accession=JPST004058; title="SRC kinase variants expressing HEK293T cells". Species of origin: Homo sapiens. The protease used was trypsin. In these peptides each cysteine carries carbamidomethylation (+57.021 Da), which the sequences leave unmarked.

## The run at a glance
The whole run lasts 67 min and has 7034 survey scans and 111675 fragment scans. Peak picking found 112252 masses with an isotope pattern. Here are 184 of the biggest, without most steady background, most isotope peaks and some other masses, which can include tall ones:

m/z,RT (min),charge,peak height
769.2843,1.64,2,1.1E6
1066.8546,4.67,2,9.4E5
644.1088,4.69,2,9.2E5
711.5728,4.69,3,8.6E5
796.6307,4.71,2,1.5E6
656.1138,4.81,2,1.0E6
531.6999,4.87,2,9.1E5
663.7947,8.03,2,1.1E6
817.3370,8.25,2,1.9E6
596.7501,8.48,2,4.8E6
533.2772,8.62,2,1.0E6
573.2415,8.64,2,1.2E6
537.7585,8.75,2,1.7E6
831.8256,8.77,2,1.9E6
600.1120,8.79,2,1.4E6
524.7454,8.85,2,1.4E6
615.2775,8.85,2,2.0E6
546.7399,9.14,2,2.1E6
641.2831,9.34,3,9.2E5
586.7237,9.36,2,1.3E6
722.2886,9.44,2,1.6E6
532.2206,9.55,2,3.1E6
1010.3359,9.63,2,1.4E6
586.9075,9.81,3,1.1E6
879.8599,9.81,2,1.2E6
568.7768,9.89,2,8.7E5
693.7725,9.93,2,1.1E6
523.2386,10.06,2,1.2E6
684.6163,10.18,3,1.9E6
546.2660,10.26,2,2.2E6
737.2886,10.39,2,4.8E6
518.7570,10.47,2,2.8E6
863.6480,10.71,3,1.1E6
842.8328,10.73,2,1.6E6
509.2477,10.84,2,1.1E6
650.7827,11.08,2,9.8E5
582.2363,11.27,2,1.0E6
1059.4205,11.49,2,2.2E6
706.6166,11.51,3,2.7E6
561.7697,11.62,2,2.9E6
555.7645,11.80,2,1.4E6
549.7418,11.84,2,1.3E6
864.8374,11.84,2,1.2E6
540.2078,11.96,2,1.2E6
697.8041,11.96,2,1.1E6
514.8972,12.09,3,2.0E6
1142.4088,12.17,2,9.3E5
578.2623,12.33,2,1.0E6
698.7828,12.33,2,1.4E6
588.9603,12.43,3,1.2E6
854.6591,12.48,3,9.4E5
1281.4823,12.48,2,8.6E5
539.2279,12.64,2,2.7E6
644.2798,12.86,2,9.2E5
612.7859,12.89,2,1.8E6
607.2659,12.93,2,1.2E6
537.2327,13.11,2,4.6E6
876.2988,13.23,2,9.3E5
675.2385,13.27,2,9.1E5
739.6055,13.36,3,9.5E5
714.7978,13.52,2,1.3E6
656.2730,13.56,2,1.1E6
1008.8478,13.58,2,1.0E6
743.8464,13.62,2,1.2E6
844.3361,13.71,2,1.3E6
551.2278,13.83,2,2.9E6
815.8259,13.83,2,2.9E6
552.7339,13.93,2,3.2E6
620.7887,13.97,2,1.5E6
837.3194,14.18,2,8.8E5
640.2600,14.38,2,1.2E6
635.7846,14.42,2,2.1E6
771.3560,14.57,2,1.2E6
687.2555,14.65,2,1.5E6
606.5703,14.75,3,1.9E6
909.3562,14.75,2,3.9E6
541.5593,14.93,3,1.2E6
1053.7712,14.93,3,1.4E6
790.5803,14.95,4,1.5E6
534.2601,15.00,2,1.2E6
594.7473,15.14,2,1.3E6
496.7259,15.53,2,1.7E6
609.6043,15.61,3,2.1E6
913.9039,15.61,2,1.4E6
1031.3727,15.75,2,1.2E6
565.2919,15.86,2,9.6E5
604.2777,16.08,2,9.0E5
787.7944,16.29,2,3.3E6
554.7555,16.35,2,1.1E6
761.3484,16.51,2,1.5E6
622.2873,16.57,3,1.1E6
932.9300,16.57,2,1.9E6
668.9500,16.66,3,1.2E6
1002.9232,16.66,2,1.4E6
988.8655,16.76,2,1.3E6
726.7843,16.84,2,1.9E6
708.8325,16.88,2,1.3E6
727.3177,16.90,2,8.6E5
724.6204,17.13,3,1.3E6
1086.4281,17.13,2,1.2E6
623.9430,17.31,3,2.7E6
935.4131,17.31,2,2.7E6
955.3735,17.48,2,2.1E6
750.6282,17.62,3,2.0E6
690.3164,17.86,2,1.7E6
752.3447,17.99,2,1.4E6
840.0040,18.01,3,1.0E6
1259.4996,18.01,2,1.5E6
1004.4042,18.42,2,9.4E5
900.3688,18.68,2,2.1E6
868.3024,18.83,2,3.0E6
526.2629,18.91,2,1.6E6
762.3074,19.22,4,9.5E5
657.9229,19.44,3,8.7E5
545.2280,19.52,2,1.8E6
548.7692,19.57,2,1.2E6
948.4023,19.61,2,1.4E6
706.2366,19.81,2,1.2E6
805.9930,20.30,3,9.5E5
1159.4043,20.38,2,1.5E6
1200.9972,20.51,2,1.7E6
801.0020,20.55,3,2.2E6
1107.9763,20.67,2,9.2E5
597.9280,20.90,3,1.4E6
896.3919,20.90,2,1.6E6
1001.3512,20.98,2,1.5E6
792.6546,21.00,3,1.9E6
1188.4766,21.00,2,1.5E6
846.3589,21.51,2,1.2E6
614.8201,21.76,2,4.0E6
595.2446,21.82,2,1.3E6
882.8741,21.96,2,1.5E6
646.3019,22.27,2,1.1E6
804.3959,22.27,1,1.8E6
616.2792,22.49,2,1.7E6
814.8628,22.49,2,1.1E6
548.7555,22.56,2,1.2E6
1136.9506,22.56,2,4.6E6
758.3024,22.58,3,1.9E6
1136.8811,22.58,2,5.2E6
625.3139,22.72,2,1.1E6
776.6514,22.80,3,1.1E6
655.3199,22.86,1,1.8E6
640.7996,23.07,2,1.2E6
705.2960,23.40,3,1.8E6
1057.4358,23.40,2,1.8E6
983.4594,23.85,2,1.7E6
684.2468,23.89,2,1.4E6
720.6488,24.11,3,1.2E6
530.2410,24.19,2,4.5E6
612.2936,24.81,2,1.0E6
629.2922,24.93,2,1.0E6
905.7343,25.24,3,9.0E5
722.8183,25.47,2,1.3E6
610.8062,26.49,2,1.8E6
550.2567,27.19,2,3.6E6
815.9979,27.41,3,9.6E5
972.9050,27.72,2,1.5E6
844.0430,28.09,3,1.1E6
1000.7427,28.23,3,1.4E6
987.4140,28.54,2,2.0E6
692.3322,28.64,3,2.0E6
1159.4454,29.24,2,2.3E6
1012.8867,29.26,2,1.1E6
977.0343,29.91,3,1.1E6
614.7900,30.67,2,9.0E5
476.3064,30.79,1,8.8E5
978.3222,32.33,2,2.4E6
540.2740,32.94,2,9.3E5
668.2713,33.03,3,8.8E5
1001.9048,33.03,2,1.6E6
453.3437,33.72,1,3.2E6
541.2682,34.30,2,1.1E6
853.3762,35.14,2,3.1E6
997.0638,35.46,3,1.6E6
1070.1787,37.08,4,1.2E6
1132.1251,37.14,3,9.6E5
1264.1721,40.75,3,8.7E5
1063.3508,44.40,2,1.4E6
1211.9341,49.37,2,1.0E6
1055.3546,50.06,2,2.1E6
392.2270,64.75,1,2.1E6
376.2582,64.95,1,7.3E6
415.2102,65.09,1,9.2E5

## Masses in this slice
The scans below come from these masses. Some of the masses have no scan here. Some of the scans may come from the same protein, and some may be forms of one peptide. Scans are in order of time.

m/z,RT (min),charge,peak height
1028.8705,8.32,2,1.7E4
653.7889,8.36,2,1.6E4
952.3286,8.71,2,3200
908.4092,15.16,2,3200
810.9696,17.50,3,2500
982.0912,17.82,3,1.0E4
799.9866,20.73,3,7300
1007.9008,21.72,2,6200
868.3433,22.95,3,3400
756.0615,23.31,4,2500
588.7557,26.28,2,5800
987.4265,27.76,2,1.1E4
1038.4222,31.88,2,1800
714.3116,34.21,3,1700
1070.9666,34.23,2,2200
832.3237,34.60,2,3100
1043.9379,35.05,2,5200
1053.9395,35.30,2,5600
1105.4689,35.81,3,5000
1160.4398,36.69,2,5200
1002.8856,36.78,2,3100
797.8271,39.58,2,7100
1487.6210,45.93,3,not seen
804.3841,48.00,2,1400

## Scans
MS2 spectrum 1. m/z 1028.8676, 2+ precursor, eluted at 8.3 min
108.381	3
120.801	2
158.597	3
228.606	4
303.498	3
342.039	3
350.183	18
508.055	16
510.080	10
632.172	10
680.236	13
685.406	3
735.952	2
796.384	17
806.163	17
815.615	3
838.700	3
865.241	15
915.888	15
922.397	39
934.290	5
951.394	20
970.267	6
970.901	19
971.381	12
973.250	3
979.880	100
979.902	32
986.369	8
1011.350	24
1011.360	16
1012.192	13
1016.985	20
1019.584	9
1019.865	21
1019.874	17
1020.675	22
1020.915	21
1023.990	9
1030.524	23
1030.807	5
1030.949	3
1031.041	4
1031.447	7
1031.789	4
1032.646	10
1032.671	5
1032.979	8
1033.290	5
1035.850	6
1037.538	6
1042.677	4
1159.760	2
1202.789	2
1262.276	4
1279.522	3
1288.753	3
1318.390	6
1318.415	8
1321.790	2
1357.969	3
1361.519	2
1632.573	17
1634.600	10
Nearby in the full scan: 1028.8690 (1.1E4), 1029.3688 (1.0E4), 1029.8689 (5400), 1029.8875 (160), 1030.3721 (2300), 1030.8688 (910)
Fragment assignments: 979.880 -> prec-H3PO4 2+; 1019.865 -> prec-H2O 2+; 796.384 -> y8; 1632.573 -> y15; 865.241 -> b7; 680.236 -> b6-H3PO4; 1318.390 -> b11; 1279.522 -> y12
ID: S[Phospho]RTGS[Phospho]ESS[Phospho]QTGTSTTSSR
Conf.: outside chance
Other candidates: S[Phospho]RT[Phospho]GSESS[Phospho]QTGTSTTSSR - outside chance; S[Phospho]RTGS[Phospho]ES[Phospho]SQTGTSTTSSR - outside chance; S[Phospho]RTGS[Phospho]ESSQT[Phospho]GTSTTSSR - outside chance
The doubt is over which residue is modified.
From: Eukaryotic translation initiation factor 4B (EIF4B, P23588), if the peptide is right

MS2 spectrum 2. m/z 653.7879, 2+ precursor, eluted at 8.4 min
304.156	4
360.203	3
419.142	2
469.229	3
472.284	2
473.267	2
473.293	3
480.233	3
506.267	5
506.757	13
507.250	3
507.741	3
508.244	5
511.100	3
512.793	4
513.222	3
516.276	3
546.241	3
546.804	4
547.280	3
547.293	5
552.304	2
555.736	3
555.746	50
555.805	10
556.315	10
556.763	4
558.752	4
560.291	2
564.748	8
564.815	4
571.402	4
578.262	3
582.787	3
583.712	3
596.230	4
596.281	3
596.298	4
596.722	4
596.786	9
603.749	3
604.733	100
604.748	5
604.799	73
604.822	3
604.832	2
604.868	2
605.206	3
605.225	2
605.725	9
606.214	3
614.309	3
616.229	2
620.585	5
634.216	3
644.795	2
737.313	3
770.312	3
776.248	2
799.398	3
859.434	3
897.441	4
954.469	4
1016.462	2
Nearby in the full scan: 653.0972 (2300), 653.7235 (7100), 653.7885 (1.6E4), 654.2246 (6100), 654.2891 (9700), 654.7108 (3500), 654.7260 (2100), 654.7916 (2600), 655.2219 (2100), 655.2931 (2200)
Fragment assignments: none
ID: none found

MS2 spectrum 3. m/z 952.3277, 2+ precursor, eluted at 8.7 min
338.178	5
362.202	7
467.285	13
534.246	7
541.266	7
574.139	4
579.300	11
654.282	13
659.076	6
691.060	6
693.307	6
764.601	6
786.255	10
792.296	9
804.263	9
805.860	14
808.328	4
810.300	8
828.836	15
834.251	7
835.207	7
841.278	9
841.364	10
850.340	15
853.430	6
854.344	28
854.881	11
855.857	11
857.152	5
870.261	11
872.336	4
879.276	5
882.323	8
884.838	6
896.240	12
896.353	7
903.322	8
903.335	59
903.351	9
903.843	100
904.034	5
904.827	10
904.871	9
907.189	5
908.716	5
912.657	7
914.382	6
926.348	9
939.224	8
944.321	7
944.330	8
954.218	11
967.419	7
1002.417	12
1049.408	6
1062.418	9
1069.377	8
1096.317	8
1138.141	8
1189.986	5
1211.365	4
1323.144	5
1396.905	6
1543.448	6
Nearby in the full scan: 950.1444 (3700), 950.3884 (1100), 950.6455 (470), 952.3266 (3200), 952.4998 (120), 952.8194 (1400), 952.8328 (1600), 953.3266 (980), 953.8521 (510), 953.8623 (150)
Fragment assignments: 903.843 -> prec-H3PO4 2+ isotope; 903.335 -> prec-H3PO4 2+; 870.261 -> b14-H2O 2+; 1096.317 -> b8; 362.202 -> y3; 693.307 -> y6; 879.276 -> b14 2+; 338.178 -> b3; 808.328 -> y7; 1211.365 -> b9
ID: SHLKS[Phospho]ES[Phospho]S[Phospho]DESDTNK
Conf.: outside chance
Other candidates: S[Phospho]HLKS[Phospho]ESS[Phospho]DESDTNK - outside chance; S[Phospho]HLKS[Phospho]ES[Phospho]SDESDTNK - outside chance
The doubt is over which residue is modified.
From: Nuclear exosome regulator NRDE2 (NRDE2, Q9H7Z3), if the peptide is right

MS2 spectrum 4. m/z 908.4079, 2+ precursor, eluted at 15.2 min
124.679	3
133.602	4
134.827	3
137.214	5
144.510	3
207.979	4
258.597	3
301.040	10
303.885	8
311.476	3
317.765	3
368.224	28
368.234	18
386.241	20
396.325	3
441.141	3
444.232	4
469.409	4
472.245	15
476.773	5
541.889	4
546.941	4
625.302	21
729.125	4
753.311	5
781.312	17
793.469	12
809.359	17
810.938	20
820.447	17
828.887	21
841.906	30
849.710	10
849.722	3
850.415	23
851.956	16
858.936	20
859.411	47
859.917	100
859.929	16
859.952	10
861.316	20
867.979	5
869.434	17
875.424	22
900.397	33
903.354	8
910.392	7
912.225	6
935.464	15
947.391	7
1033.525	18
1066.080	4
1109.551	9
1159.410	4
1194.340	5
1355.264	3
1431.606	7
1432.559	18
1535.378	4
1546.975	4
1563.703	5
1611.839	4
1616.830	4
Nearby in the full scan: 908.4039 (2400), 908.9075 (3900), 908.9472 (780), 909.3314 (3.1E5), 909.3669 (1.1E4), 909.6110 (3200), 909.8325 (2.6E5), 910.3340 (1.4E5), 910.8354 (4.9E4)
Fragment assignments: 859.411 -> prec-H3PO4 2+; 386.241 -> b3; 368.234 -> b3-H2O; 935.464 -> b8; 472.245 -> y4
ID: KKEPAITS[Phospho]QNS[Phospho]PEAR
Conf.: outside chance
Other candidates: KKEPAIT[Phospho]SQNS[Phospho]PEAR - outside chance; KKEPAIT[Phospho]S[Phospho]QNSPEAR - outside chance
The doubt is over which residue is modified.
From: Transcription elongation factor A protein 1 (TCEA1, P23193), if the peptide is right

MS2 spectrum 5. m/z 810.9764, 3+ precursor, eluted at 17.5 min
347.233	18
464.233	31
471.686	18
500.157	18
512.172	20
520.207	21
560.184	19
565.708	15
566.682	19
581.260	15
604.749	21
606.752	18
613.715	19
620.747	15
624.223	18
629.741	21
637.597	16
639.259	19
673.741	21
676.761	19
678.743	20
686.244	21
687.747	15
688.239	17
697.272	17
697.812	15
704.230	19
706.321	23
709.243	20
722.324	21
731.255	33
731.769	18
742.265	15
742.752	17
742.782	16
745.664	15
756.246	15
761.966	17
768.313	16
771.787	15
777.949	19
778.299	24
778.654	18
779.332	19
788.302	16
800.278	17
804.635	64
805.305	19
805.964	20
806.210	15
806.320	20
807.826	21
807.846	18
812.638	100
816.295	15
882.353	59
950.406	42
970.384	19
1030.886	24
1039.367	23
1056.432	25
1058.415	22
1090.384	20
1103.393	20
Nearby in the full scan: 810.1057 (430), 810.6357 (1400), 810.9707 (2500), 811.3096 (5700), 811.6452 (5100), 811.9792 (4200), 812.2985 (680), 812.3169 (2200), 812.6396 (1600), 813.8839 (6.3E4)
Fragment assignments: 804.635 -> prec-H2O 3+; 882.353 -> y7; 731.255 -> b12 2+; 464.233 -> y4; 1056.432 -> y9; 722.324 -> y6; 520.207 -> y9-NH3 2+; 678.743 -> b11-H2O 2+; 1090.384 -> b18-NH3 2+; 566.682 -> b9 2+; 500.157 -> b8-H2O 2+; 687.747 -> b11 2+
ID: KDECS[Phospho]SETDLESSCEETESK at M+1
Conf.: outside chance
Other candidates: KDECSS[Phospho]ETDLESSCEETESK at M+1 - outside chance; KDECSSET[Phospho]DLESSCEETESK at M+1 - outside chance
The doubt is over which residue is modified.
From: Zinc finger protein Rlf (RLF, Q13129), if the peptide is right

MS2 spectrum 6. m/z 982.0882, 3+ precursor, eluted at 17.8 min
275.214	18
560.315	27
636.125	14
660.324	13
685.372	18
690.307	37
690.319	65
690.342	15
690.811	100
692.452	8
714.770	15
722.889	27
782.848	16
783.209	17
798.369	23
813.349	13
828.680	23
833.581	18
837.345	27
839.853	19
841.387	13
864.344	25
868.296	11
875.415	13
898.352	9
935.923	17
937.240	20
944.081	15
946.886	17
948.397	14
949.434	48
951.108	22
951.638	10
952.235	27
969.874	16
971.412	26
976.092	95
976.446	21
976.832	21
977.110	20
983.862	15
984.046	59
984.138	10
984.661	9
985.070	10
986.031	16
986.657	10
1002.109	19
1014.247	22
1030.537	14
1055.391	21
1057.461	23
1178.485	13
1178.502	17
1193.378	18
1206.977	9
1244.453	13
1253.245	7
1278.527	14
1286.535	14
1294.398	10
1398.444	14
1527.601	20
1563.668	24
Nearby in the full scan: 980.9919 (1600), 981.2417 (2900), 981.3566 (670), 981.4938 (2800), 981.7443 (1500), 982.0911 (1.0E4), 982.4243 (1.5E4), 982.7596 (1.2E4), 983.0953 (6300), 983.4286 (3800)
Fragment assignments: none
ID: not identified

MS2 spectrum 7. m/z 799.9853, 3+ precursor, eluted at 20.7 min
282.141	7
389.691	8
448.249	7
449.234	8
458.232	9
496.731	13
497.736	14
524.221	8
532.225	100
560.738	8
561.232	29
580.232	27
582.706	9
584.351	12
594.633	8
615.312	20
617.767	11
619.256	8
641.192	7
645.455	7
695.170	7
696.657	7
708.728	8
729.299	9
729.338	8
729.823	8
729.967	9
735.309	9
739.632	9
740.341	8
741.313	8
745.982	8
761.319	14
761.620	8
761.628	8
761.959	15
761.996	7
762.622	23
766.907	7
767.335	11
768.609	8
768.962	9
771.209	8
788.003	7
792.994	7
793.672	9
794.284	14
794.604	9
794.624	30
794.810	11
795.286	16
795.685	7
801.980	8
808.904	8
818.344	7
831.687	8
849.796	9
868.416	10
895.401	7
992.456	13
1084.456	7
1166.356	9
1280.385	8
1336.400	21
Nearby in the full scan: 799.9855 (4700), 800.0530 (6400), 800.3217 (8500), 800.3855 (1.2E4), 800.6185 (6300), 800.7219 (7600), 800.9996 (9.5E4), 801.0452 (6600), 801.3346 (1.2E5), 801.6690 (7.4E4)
Fragment assignments: 580.232 -> y10 2+; 496.731 -> y9 2+; 992.456 -> y9; 584.351 -> y5; 895.401 -> y8
ID: CTDRQNS[Phospho]PVTS[Phospho]PGSS[Phospho]PLAQR
Conf.: uncertain
Other candidates: CTDRQNS[Phospho]PVTS[Phospho]PGS[Phospho]SPLAQR - outside chance
The doubt is over which residue is modified.
From: E3 ubiquitin-protein ligase CBL-B (CBLB, Q13191), if the peptide is right

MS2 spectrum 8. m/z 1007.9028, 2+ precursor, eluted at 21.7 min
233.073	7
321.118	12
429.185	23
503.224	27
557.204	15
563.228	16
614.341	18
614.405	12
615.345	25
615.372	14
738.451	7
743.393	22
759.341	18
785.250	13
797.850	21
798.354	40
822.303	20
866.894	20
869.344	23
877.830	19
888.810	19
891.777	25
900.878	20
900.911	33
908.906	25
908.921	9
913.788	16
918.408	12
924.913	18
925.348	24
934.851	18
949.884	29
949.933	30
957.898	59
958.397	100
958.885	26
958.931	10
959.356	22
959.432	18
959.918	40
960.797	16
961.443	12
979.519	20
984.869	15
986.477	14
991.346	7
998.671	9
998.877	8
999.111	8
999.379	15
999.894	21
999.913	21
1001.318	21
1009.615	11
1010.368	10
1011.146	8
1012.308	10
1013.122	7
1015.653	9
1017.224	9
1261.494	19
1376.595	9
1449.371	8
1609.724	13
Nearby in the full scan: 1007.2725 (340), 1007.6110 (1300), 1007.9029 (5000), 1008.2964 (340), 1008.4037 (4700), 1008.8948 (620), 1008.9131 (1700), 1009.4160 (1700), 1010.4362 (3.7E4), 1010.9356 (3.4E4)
Fragment assignments: 503.224 -> b4; 743.393 -> y6; 999.379 -> prec-NH3 2+; 986.477 -> y8; 785.250 -> b6
ID: YPQNS[Phospho]DDEENEPQIEK
Conf.: favoured
Other candidates: Y[Phospho]PQNSDDEENEPQIEK - outside chance
The doubt is over which residue is modified.
From: DNA polymerase zeta catalytic subunit (REV3L, O60673)

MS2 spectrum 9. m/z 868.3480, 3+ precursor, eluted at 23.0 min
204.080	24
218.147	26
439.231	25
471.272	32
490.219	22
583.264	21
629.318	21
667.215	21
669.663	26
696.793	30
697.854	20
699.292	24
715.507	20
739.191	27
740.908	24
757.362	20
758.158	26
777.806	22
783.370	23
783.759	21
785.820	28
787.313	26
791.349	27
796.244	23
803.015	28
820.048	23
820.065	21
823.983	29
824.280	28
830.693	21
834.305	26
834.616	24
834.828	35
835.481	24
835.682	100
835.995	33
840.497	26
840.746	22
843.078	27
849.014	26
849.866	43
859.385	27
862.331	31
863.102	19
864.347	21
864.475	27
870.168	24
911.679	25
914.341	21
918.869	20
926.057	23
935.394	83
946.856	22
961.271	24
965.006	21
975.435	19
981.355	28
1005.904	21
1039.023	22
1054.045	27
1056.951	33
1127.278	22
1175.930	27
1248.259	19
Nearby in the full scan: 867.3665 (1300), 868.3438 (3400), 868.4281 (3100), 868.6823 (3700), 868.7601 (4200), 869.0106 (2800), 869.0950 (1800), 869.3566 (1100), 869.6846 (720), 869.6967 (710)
Fragment assignments: none
ID: none found

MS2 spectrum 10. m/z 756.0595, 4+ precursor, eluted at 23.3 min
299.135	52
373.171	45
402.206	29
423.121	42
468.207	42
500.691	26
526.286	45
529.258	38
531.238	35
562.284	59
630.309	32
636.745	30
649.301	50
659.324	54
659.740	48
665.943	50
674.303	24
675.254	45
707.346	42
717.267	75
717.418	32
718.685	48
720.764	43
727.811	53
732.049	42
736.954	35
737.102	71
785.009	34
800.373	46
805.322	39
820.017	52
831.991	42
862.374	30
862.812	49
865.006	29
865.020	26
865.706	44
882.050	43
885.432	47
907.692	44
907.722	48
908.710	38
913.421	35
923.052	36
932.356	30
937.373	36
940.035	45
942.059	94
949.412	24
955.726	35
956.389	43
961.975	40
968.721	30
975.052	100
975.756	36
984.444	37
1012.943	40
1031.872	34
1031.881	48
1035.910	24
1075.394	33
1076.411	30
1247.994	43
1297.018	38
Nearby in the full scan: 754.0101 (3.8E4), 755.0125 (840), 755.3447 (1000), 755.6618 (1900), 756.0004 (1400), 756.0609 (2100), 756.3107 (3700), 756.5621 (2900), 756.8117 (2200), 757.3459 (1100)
Fragment assignments: 717.267 -> y18 3+; 649.301 -> b14 2+; 862.812 -> y13 2+; 1031.881 -> y17 2+; 907.692 -> y23 3+; 529.258 -> b6; 1075.394 -> y18 2+; 630.309 -> b7
ID: VGGSEVTELSGSGHDSSYY[Phospho]DDRSDHER
Conf.: uncertain
Other candidates: VGGSEVTELSGSGHDSSY[Phospho]YDDRSDHER - outside chance
The doubt is over which residue is modified.
From: Bromodomain-containing protein 9 (BRD9, Q9H8M2), if the peptide is right

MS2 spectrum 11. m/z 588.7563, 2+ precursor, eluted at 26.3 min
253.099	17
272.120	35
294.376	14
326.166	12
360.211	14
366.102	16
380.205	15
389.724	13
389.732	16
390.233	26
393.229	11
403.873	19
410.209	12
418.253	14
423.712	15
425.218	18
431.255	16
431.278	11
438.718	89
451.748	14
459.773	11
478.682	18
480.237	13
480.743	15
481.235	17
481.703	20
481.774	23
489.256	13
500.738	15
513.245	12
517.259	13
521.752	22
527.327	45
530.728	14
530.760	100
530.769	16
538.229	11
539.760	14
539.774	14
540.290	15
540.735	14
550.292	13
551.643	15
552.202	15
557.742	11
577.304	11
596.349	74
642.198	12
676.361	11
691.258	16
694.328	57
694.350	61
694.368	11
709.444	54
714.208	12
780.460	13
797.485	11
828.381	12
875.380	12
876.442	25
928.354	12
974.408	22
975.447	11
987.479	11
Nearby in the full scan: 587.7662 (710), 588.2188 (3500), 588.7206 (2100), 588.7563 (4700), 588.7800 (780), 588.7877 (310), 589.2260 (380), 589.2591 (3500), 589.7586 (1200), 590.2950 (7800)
Fragment assignments: 438.718 -> y8-H3PO4 2+; 596.349 -> y6-H3PO4; 694.328 -> y6; 709.444 -> y7-H3PO4; 527.327 -> y5; 272.120 -> b3-H3PO4; 876.442 -> y8-H3PO4; 974.408 -> y8; 552.202 -> b5-H3PO4; 539.774 -> prec-H3PO4 2+; 538.229 -> y9 2+
ID: TTS[Phospho]IS[Phospho]PALAR
Conf.: probable
Other candidates: none
From: TRAF2 and NCK-interacting protein kinase (TNIK, Q9UKE5)

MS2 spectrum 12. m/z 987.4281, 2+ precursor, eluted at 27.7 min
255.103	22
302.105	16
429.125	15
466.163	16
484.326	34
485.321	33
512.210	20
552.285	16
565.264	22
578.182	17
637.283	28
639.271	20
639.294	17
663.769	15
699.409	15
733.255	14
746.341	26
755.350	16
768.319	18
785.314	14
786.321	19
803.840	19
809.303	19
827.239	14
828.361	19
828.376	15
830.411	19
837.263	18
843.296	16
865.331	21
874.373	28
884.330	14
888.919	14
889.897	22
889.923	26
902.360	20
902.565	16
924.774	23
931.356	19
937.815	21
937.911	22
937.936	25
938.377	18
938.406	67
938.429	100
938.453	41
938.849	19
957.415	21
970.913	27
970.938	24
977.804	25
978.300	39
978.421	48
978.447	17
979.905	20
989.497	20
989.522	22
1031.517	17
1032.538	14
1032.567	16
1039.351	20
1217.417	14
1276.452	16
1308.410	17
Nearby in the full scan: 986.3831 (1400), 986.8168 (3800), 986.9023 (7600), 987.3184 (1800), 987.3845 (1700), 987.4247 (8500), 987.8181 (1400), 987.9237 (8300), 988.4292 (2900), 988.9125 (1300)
Fragment assignments: 978.421 -> prec-H2O 2+; 938.453 -> prec-H3PO4 2+; 484.326 -> y4; 746.341 -> y14-NH3 2+; 578.182 -> b5-NH3; 1031.517 -> y9; 466.163 -> b4; 699.409 -> y6
ID: QVS[Phospho]AESSSSMNSNTPLVR
Conf.: uncertain
Other candidates: QVSAES[Phospho]SSSMNSNTPLVR - outside chance; QVSAESSSS[Phospho]MNSNTPLVR - outside chance
The doubt is over which residue is modified.
From: Isoform 4 of Fibroblast growth factor receptor 2 (FGFR2, P21802-4) (or a close relative), if the peptide is right

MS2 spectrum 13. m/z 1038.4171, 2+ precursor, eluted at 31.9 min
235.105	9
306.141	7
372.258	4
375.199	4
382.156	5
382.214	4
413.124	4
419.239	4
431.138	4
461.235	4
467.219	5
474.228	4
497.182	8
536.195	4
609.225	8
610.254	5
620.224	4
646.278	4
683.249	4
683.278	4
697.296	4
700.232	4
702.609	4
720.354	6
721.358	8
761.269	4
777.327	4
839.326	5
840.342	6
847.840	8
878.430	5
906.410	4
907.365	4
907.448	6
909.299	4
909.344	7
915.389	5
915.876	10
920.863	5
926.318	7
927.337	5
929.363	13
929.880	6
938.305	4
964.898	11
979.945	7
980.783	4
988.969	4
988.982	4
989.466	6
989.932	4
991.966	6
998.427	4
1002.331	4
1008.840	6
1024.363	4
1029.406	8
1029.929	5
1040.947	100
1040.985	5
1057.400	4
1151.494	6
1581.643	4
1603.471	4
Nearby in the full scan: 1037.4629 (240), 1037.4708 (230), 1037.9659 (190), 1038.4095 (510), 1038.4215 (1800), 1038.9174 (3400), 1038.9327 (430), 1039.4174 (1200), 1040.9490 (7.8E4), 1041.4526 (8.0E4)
Fragment assignments: 235.105 -> b2; 497.182 -> y4; 1029.406 -> prec-H2O 2+; 926.318 -> y8; 306.141 -> b3; 720.354 -> b7; 382.156 -> y3; 683.249 -> y6; 906.410 -> b9; 909.299 -> y8-NH3
ID: YAALSVDGEDENEGEDYAE
Conf.: probable
Other candidates: none
From: Eukaryotic translation initiation factor 4B (EIF4B, P23588)

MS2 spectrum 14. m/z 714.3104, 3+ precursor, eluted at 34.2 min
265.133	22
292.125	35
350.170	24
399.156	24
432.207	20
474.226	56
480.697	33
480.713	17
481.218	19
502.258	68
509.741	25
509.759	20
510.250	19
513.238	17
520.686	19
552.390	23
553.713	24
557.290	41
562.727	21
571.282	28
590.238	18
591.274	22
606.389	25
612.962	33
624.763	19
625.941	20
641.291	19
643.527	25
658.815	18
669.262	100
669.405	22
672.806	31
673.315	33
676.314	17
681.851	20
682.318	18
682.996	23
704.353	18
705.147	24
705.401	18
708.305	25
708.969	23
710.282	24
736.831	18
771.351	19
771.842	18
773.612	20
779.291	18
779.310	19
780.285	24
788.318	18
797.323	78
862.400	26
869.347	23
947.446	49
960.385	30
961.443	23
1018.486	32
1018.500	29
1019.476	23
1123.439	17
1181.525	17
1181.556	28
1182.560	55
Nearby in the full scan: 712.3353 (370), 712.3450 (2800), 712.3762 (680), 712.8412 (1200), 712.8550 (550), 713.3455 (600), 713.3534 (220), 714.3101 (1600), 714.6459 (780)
Fragment assignments: 669.262 -> y5; 797.323 -> y6; 502.258 -> y4; 474.226 -> b8 2+; 947.446 -> b8; 557.290 -> b5; 292.125 -> internal-YQ; 480.697 -> y7 2+; 1018.486 -> b9; 672.806 -> b11 2+; 960.385 -> y7; 1181.556 -> b10; 571.282 -> y5-H3PO4; 862.400 -> y7-H3PO4; 509.741 -> b9 2+; 708.305 -> prec-H2O 3+; 553.713 -> y8-NH3 2+; 710.282 -> y11-H2O 2+; 780.285 -> y6-NH3; 399.156 -> y6 2+; 350.170 -> y6-H3PO4 2+; 591.274 -> b10 2+; 771.351 -> b13-H3PO4 2+; 779.310 -> y6-H2O; 736.831 -> b12 2+; 704.353 -> b6; 1123.439 -> y8; 513.238 -> y8-H3PO4 2+
ID: KAEDLFQDAYYQS[Phospho]PETR
Conf.: secure
Other candidates: none
From: Probable bifunctional dTTP/UTP pyrophosphatase/methyltransferase protein (ASMTL, O95671)

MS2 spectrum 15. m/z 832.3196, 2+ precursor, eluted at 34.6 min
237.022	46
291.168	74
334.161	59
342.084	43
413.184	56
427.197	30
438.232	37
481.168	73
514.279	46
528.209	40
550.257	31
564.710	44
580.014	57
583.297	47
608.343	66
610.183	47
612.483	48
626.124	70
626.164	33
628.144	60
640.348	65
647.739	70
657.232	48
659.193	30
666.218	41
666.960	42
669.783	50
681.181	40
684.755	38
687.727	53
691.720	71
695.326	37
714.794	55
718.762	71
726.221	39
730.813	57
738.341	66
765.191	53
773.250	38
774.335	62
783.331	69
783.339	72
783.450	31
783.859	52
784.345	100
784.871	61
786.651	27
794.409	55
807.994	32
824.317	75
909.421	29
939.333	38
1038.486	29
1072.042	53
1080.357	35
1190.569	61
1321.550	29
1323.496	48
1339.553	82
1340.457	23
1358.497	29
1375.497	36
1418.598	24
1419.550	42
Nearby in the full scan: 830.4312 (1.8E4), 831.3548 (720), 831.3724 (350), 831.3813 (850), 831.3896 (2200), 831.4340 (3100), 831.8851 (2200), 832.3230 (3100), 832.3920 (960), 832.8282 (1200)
Fragment assignments: 291.168 -> y3; 783.331 -> prec-H3PO4 2+; 608.343 -> y6; 794.409 -> y8; 657.232 -> b6-H3PO4; 1419.550 -> b14-H3PO4; 438.232 -> y4; 626.164 -> b5; 1038.486 -> y10; 909.421 -> y9
ID: DIDS[Phospho]DEDEGGLFGSK
Conf.: secure
Other candidates: none
From: U3 small nucleolar ribonucleoprotein protein MPP10 (MPHOSPH10, O00566)

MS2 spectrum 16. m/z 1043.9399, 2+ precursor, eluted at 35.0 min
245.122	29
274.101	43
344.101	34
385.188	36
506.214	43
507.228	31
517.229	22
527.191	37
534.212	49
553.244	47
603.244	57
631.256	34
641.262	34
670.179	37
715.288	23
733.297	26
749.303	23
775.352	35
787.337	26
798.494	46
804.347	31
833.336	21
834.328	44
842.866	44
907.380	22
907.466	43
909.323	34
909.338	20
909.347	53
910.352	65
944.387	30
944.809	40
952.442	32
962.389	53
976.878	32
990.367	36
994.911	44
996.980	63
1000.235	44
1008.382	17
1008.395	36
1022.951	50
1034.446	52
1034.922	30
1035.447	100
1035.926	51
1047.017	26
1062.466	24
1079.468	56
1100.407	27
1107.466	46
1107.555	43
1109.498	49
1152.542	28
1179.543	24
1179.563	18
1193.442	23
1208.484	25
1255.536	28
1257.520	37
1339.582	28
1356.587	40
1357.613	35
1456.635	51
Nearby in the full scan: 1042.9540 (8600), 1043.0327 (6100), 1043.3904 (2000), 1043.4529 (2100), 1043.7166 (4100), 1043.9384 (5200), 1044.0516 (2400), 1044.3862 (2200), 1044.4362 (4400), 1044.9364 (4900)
Fragment assignments: 1079.468 -> b10; 962.389 -> b9-H2O; 1456.635 -> y12; 1107.466 -> y9; 842.866 -> y14 2+; 274.101 -> b3; 506.214 -> y4; 1008.395 -> y8; 909.323 -> y7; 1034.922 -> prec-H2O 2+; 749.303 -> y6; 907.380 -> y15 2+; 833.336 -> b8
ID: SADEPMTTFVVCNECGNR
Conf.: secure
Other candidates: none
From: Transcription elongation factor A protein 1 (TCEA1, P23193)

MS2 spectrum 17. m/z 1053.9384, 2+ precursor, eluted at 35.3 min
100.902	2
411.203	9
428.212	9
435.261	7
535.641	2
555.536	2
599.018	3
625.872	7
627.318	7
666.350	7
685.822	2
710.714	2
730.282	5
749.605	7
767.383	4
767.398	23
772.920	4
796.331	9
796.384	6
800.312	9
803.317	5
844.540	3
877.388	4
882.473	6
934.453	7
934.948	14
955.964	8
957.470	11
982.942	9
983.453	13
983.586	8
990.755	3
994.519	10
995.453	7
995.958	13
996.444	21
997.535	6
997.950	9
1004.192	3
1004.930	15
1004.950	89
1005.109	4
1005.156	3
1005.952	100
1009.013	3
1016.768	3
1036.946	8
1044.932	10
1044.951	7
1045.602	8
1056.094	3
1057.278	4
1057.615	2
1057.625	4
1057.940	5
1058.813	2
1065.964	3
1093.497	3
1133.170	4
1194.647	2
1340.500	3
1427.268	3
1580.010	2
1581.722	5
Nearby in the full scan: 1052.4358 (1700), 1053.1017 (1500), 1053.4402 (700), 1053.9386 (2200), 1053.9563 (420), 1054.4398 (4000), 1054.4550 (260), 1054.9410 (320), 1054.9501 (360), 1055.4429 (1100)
Fragment assignments: 1004.950 -> prec-H3PO4 2+; 767.398 -> y7; 1044.932 -> prec-H2O 2+; 994.519 -> y9; 428.212 -> b4-H3PO4; 666.350 -> y6; 730.282 -> b6
ID: KETS[Phospho]FGSS[Phospho]ENITMTSLSK
Conf.: uncertain
Other candidates: KETS[Phospho]FGS[Phospho]SENITMTSLSK - outside chance; KET[Phospho]SFGSS[Phospho]ENITMTSLSK - outside chance; KET[Phospho]SFGS[Phospho]SENITMTSLSK - outside chance
The doubt is over which residue is modified.
From: Synergin gamma (SYNRG, Q9UMZ2)

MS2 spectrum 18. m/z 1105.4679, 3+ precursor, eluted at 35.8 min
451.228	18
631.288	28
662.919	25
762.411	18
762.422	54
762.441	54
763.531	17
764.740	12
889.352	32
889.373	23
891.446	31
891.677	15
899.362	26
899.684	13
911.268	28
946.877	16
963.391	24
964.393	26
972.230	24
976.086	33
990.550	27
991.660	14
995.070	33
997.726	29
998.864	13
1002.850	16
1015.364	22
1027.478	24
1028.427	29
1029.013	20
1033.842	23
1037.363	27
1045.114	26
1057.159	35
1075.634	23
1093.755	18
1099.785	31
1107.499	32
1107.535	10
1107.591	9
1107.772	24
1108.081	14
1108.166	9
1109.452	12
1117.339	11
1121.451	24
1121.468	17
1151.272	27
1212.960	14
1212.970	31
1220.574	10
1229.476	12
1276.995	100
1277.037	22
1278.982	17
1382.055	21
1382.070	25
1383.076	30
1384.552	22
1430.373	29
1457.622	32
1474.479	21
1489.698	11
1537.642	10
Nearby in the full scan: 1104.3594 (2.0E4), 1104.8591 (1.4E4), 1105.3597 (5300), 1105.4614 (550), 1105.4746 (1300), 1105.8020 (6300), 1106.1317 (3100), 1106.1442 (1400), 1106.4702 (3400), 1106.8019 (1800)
Fragment assignments: 1276.995 -> b22 2+; 1099.785 -> prec-NH3 3+; 891.446 -> y7; 631.288 -> b11 2+; 1382.070 -> y24-NH3 2+; 889.373 -> b15 2+; 1382.055 -> b24 2+; 451.228 -> y3; 762.411 -> y6; 946.877 -> b16 2+; 1220.574 -> y10; 1537.642 -> y13
ID: FEEESKEPVADEEEEDSDDDVEPITEFR
Conf.: probable
Other candidates: none
From: Methylosome subunit pICln (CLNS1A, P54105)

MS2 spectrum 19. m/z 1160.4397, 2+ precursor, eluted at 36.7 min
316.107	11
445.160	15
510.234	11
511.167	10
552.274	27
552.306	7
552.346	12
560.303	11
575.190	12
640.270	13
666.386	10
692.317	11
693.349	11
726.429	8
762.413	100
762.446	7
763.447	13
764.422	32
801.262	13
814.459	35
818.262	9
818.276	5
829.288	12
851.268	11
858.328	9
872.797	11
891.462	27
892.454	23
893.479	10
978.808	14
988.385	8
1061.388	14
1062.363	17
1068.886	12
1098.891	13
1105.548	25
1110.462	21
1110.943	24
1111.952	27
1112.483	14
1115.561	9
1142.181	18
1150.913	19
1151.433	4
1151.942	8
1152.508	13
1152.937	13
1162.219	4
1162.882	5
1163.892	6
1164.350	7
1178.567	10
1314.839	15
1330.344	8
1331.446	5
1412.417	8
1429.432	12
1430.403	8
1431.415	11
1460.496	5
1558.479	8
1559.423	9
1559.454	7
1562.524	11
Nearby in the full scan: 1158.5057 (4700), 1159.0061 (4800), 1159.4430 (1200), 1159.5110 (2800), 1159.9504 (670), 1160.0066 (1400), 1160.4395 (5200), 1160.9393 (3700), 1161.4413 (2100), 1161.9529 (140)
Fragment assignments: 762.413 -> y6; 552.274 -> y4; 891.462 -> y7; 1105.548 -> y9; 445.160 -> b4; 1429.432 -> b12; 818.262 -> b7; 1151.942 -> prec-NH3 2+; 1558.479 -> b13; 1330.344 -> b11; 1460.496 -> b13-H3PO4; 1331.446 -> b12-H3PO4; 1151.433 -> prec-H2O 2+
ID: ADEEEEDS[Phospho]DDDVEPITEFR
Conf.: probable
Other candidates: none
From: Methylosome subunit pICln (CLNS1A, P54105)

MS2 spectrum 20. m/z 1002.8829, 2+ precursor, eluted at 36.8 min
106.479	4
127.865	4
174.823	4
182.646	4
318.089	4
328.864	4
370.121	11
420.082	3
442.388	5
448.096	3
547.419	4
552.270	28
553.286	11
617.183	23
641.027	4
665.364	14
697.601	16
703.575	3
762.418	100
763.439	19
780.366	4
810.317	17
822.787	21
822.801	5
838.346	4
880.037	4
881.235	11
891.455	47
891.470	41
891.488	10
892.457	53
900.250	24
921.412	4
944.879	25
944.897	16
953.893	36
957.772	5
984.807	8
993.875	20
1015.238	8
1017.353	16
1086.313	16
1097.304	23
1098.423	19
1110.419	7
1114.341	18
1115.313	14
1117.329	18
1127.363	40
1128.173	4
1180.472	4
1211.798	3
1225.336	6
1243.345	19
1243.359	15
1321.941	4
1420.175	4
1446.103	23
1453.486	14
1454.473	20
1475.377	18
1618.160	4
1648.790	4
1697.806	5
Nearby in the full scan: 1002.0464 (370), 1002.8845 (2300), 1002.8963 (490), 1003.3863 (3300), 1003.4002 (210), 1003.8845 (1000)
Fragment assignments: 762.418 -> y6; 892.457 -> y7 isotope; 891.455 -> y7; 953.893 -> prec-H3PO4 2+; 552.270 -> y4; 993.875 -> prec-H2O 2+; 1243.345 -> b10; 665.364 -> y5; 1453.486 -> b12; 370.121 -> b3-H2O; 553.286 -> y9 2+; 1015.238 -> b8; 1225.336 -> b10-H2O
ID: EEEDS[Phospho]DDDVEPITEFR
Conf.: outside chance
Other candidates: none
From: Methylosome subunit pICln (CLNS1A, P54105), if the peptide is right

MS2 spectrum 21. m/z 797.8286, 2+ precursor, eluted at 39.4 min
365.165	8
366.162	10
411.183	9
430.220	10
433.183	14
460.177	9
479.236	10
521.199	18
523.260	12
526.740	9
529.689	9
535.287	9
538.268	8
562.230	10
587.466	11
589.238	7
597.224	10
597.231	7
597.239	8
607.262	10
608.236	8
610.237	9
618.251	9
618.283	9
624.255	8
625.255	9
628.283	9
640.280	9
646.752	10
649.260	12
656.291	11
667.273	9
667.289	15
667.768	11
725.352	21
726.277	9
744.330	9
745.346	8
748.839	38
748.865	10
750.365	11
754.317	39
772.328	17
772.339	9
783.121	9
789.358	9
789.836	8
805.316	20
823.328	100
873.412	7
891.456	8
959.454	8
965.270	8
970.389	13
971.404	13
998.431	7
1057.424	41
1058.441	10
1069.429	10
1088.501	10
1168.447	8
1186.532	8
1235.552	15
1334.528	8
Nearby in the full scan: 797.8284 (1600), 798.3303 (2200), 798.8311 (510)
Fragment assignments: 823.328 -> y7; 1057.424 -> y9; 754.317 -> b6-H2O; 748.839 -> prec-H3PO4 2+; 725.352 -> y7-H3PO4; 805.316 -> y7-H2O; 521.199 -> b4-NH3; 772.328 -> b6; 1235.552 -> y11-H3PO4; 970.389 -> y8; 1088.501 -> y10-H3PO4; 607.262 -> b5-H2O; 618.283 -> y11-H3PO4 2+; 625.255 -> b5; 628.283 -> y6-H3PO4; 726.277 -> y6; 667.273 -> y11 2+; 608.236 -> b5-NH3; 959.454 -> y9-H3PO4; 1168.447 -> y10-H2O; 998.431 -> b8; 597.231 -> y5
ID: FNFESFPES[Phospho]PGEK
Conf.: secure
Other candidates: none
From: Trafficking protein particle complex subunit 9 (TRAPPC9, Q96Q05)

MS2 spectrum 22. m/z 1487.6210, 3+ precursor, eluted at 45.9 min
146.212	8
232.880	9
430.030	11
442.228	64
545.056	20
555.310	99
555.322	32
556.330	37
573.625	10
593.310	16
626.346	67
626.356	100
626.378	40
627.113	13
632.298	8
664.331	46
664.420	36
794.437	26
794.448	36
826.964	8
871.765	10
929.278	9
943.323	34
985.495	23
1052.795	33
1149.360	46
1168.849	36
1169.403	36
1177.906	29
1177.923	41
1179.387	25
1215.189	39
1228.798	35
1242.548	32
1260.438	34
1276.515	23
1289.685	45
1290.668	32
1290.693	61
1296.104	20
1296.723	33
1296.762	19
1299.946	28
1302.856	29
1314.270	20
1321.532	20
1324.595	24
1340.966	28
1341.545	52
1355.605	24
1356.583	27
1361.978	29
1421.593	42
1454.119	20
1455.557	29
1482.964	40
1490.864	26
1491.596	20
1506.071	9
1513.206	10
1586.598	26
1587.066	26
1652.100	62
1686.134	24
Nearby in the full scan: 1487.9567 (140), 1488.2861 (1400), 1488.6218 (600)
Fragment assignments: 626.356 -> b7; 555.310 -> b6; 442.228 -> b5; 1290.693 -> b15 isotope; 1289.685 -> b15; 1169.403 -> y18-NH3 2+; 1177.906 -> y18 2+; 1340.966 -> y20 2+; 794.437 -> b9; 1586.598 -> y25 2+; 1686.134 -> y28 2+
ID: [Acetyl]-SAAGLLAPAPAQAGAPPAPEYYPEEDEELES[Phospho]AEDDERS[Phospho]CR
Conf.: uncertain
Other candidates: none
From: Sin3 histone deacetylase corepressor complex component SDS3 (SUDS3, Q9H7L9), if the peptide is right

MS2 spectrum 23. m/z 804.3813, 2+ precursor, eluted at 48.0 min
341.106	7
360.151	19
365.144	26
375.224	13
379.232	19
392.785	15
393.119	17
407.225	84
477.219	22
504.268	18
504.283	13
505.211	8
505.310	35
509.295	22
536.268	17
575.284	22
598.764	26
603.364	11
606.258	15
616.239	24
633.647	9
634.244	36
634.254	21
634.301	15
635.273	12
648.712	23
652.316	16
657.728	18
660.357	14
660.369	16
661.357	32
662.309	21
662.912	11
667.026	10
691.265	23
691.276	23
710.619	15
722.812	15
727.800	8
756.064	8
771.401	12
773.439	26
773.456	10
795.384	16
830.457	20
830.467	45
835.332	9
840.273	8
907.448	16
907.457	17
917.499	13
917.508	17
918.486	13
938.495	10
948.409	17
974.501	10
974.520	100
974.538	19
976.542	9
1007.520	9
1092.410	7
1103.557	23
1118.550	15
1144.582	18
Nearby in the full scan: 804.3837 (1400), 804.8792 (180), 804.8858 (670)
Fragment assignments: 974.520 -> y10; 407.225 -> b4-H3PO4; 634.244 -> b5; 773.439 -> y7; 616.239 -> b5-H2O; 1103.557 -> y11; 691.265 -> b6; 830.457 -> y8; 504.268 -> y4; 536.268 -> b5-H3PO4; 948.409 -> b9; 795.384 -> prec-H2O 2+; 907.448 -> b10-H3PO4; 606.258 -> a5; 660.357 -> y6; 375.224 -> y3; 917.499 -> y9; 835.332 -> b8; 505.211 -> b4
ID: [Gln->pyro-Glu]-QLS[Phospho]LEGSGLGVEDLK
Conf.: secure
Other candidates: none
From: Synergin gamma (SYNRG, Q9UMZ2)

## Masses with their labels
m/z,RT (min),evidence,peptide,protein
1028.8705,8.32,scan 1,S[Phospho]RTGS[Phospho]ESS[Phospho]QTGTSTTSSR (only a guess),"EIF4B, if the peptide is right"
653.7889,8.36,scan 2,unknown,-
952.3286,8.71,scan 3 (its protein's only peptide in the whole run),SHLKS[Phospho]ES[Phospho]S[Phospho]DESDTNK (only a guess),"NRDE2, if the peptide is right (rests on one peptide)"
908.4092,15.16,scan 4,KKEPAITS[Phospho]QNS[Phospho]PEAR (only a guess),"TCEA1, if the peptide is right"
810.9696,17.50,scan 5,KDECS[Phospho]SETDLESSCEETESK at M+1 (only a guess),"RLF, if the peptide is right"
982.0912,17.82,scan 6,unknown,-
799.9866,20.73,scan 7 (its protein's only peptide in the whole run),CTDRQNS[Phospho]PVTS[Phospho]PGSS[Phospho]PLAQR (only a guess),"CBLB, if the peptide is right (rests on one peptide)"
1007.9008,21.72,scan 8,YPQNS[Phospho]DDEENEPQIEK (site uncertain),REV3L
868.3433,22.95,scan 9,unknown,-
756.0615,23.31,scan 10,VGGSEVTELSGSGHDSSYY[Phospho]DDRSDHER (uncertain),"BRD9, if the peptide is right"
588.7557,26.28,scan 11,TTS[Phospho]IS[Phospho]PALAR,TNIK
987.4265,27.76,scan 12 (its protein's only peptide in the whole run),QVS[Phospho]AESSSSMNSNTPLVR (only a guess),"FGFR2 (or a close relative), if the peptide is right (rests on one peptide)"
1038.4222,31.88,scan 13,YAALSVDGEDENEGEDYAE,EIF4B
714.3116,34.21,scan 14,KAEDLFQDAYYQS[Phospho]PETR,ASMTL
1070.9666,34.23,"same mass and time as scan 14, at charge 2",KAEDLFQDAYYQS[Phospho]PETR,ASMTL
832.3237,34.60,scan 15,DIDS[Phospho]DEDEGGLFGSK,MPHOSPH10
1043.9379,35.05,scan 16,SADEPMTTFVVCNECGNR,TCEA1
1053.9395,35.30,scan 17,KETS[Phospho]FGSS[Phospho]ENITMTSLSK (site uncertain),SYNRG
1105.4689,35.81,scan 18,FEEESKEPVADEEEEDSDDDVEPITEFR,CLNS1A
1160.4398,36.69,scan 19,ADEEEEDS[Phospho]DDDVEPITEFR,CLNS1A
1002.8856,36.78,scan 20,EEEDS[Phospho]DDDVEPITEFR (only a guess),"CLNS1A, if the peptide is right"
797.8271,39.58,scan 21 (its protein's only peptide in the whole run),FNFESFPES[Phospho]PGEK,TRAPPC9 (rests on one peptide)
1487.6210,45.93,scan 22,[Acetyl]-SAAGLLAPAPAQAGAPPAPEYYPEEDEELES[Phospho]AEDDERS[Phospho]CR (uncertain),"SUDS3, if the peptide is right"
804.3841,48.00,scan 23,[Gln->pyro-Glu]-QLS[Phospho]LEGSGLGVEDLK,SYNRG

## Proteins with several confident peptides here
- Scans 17 and 23: 2 peptides of Synergin gamma (SYNRG, Q9UMZ2). These scans cover residues 750-764 and 929-946 of its 1314 residues.
- Scans 18 and 19: 2 peptides of Methylosome subunit pICln (CLNS1A, P54105). These scans cover residues 86-113 of its 237 residues. Scan 20 may belong here too.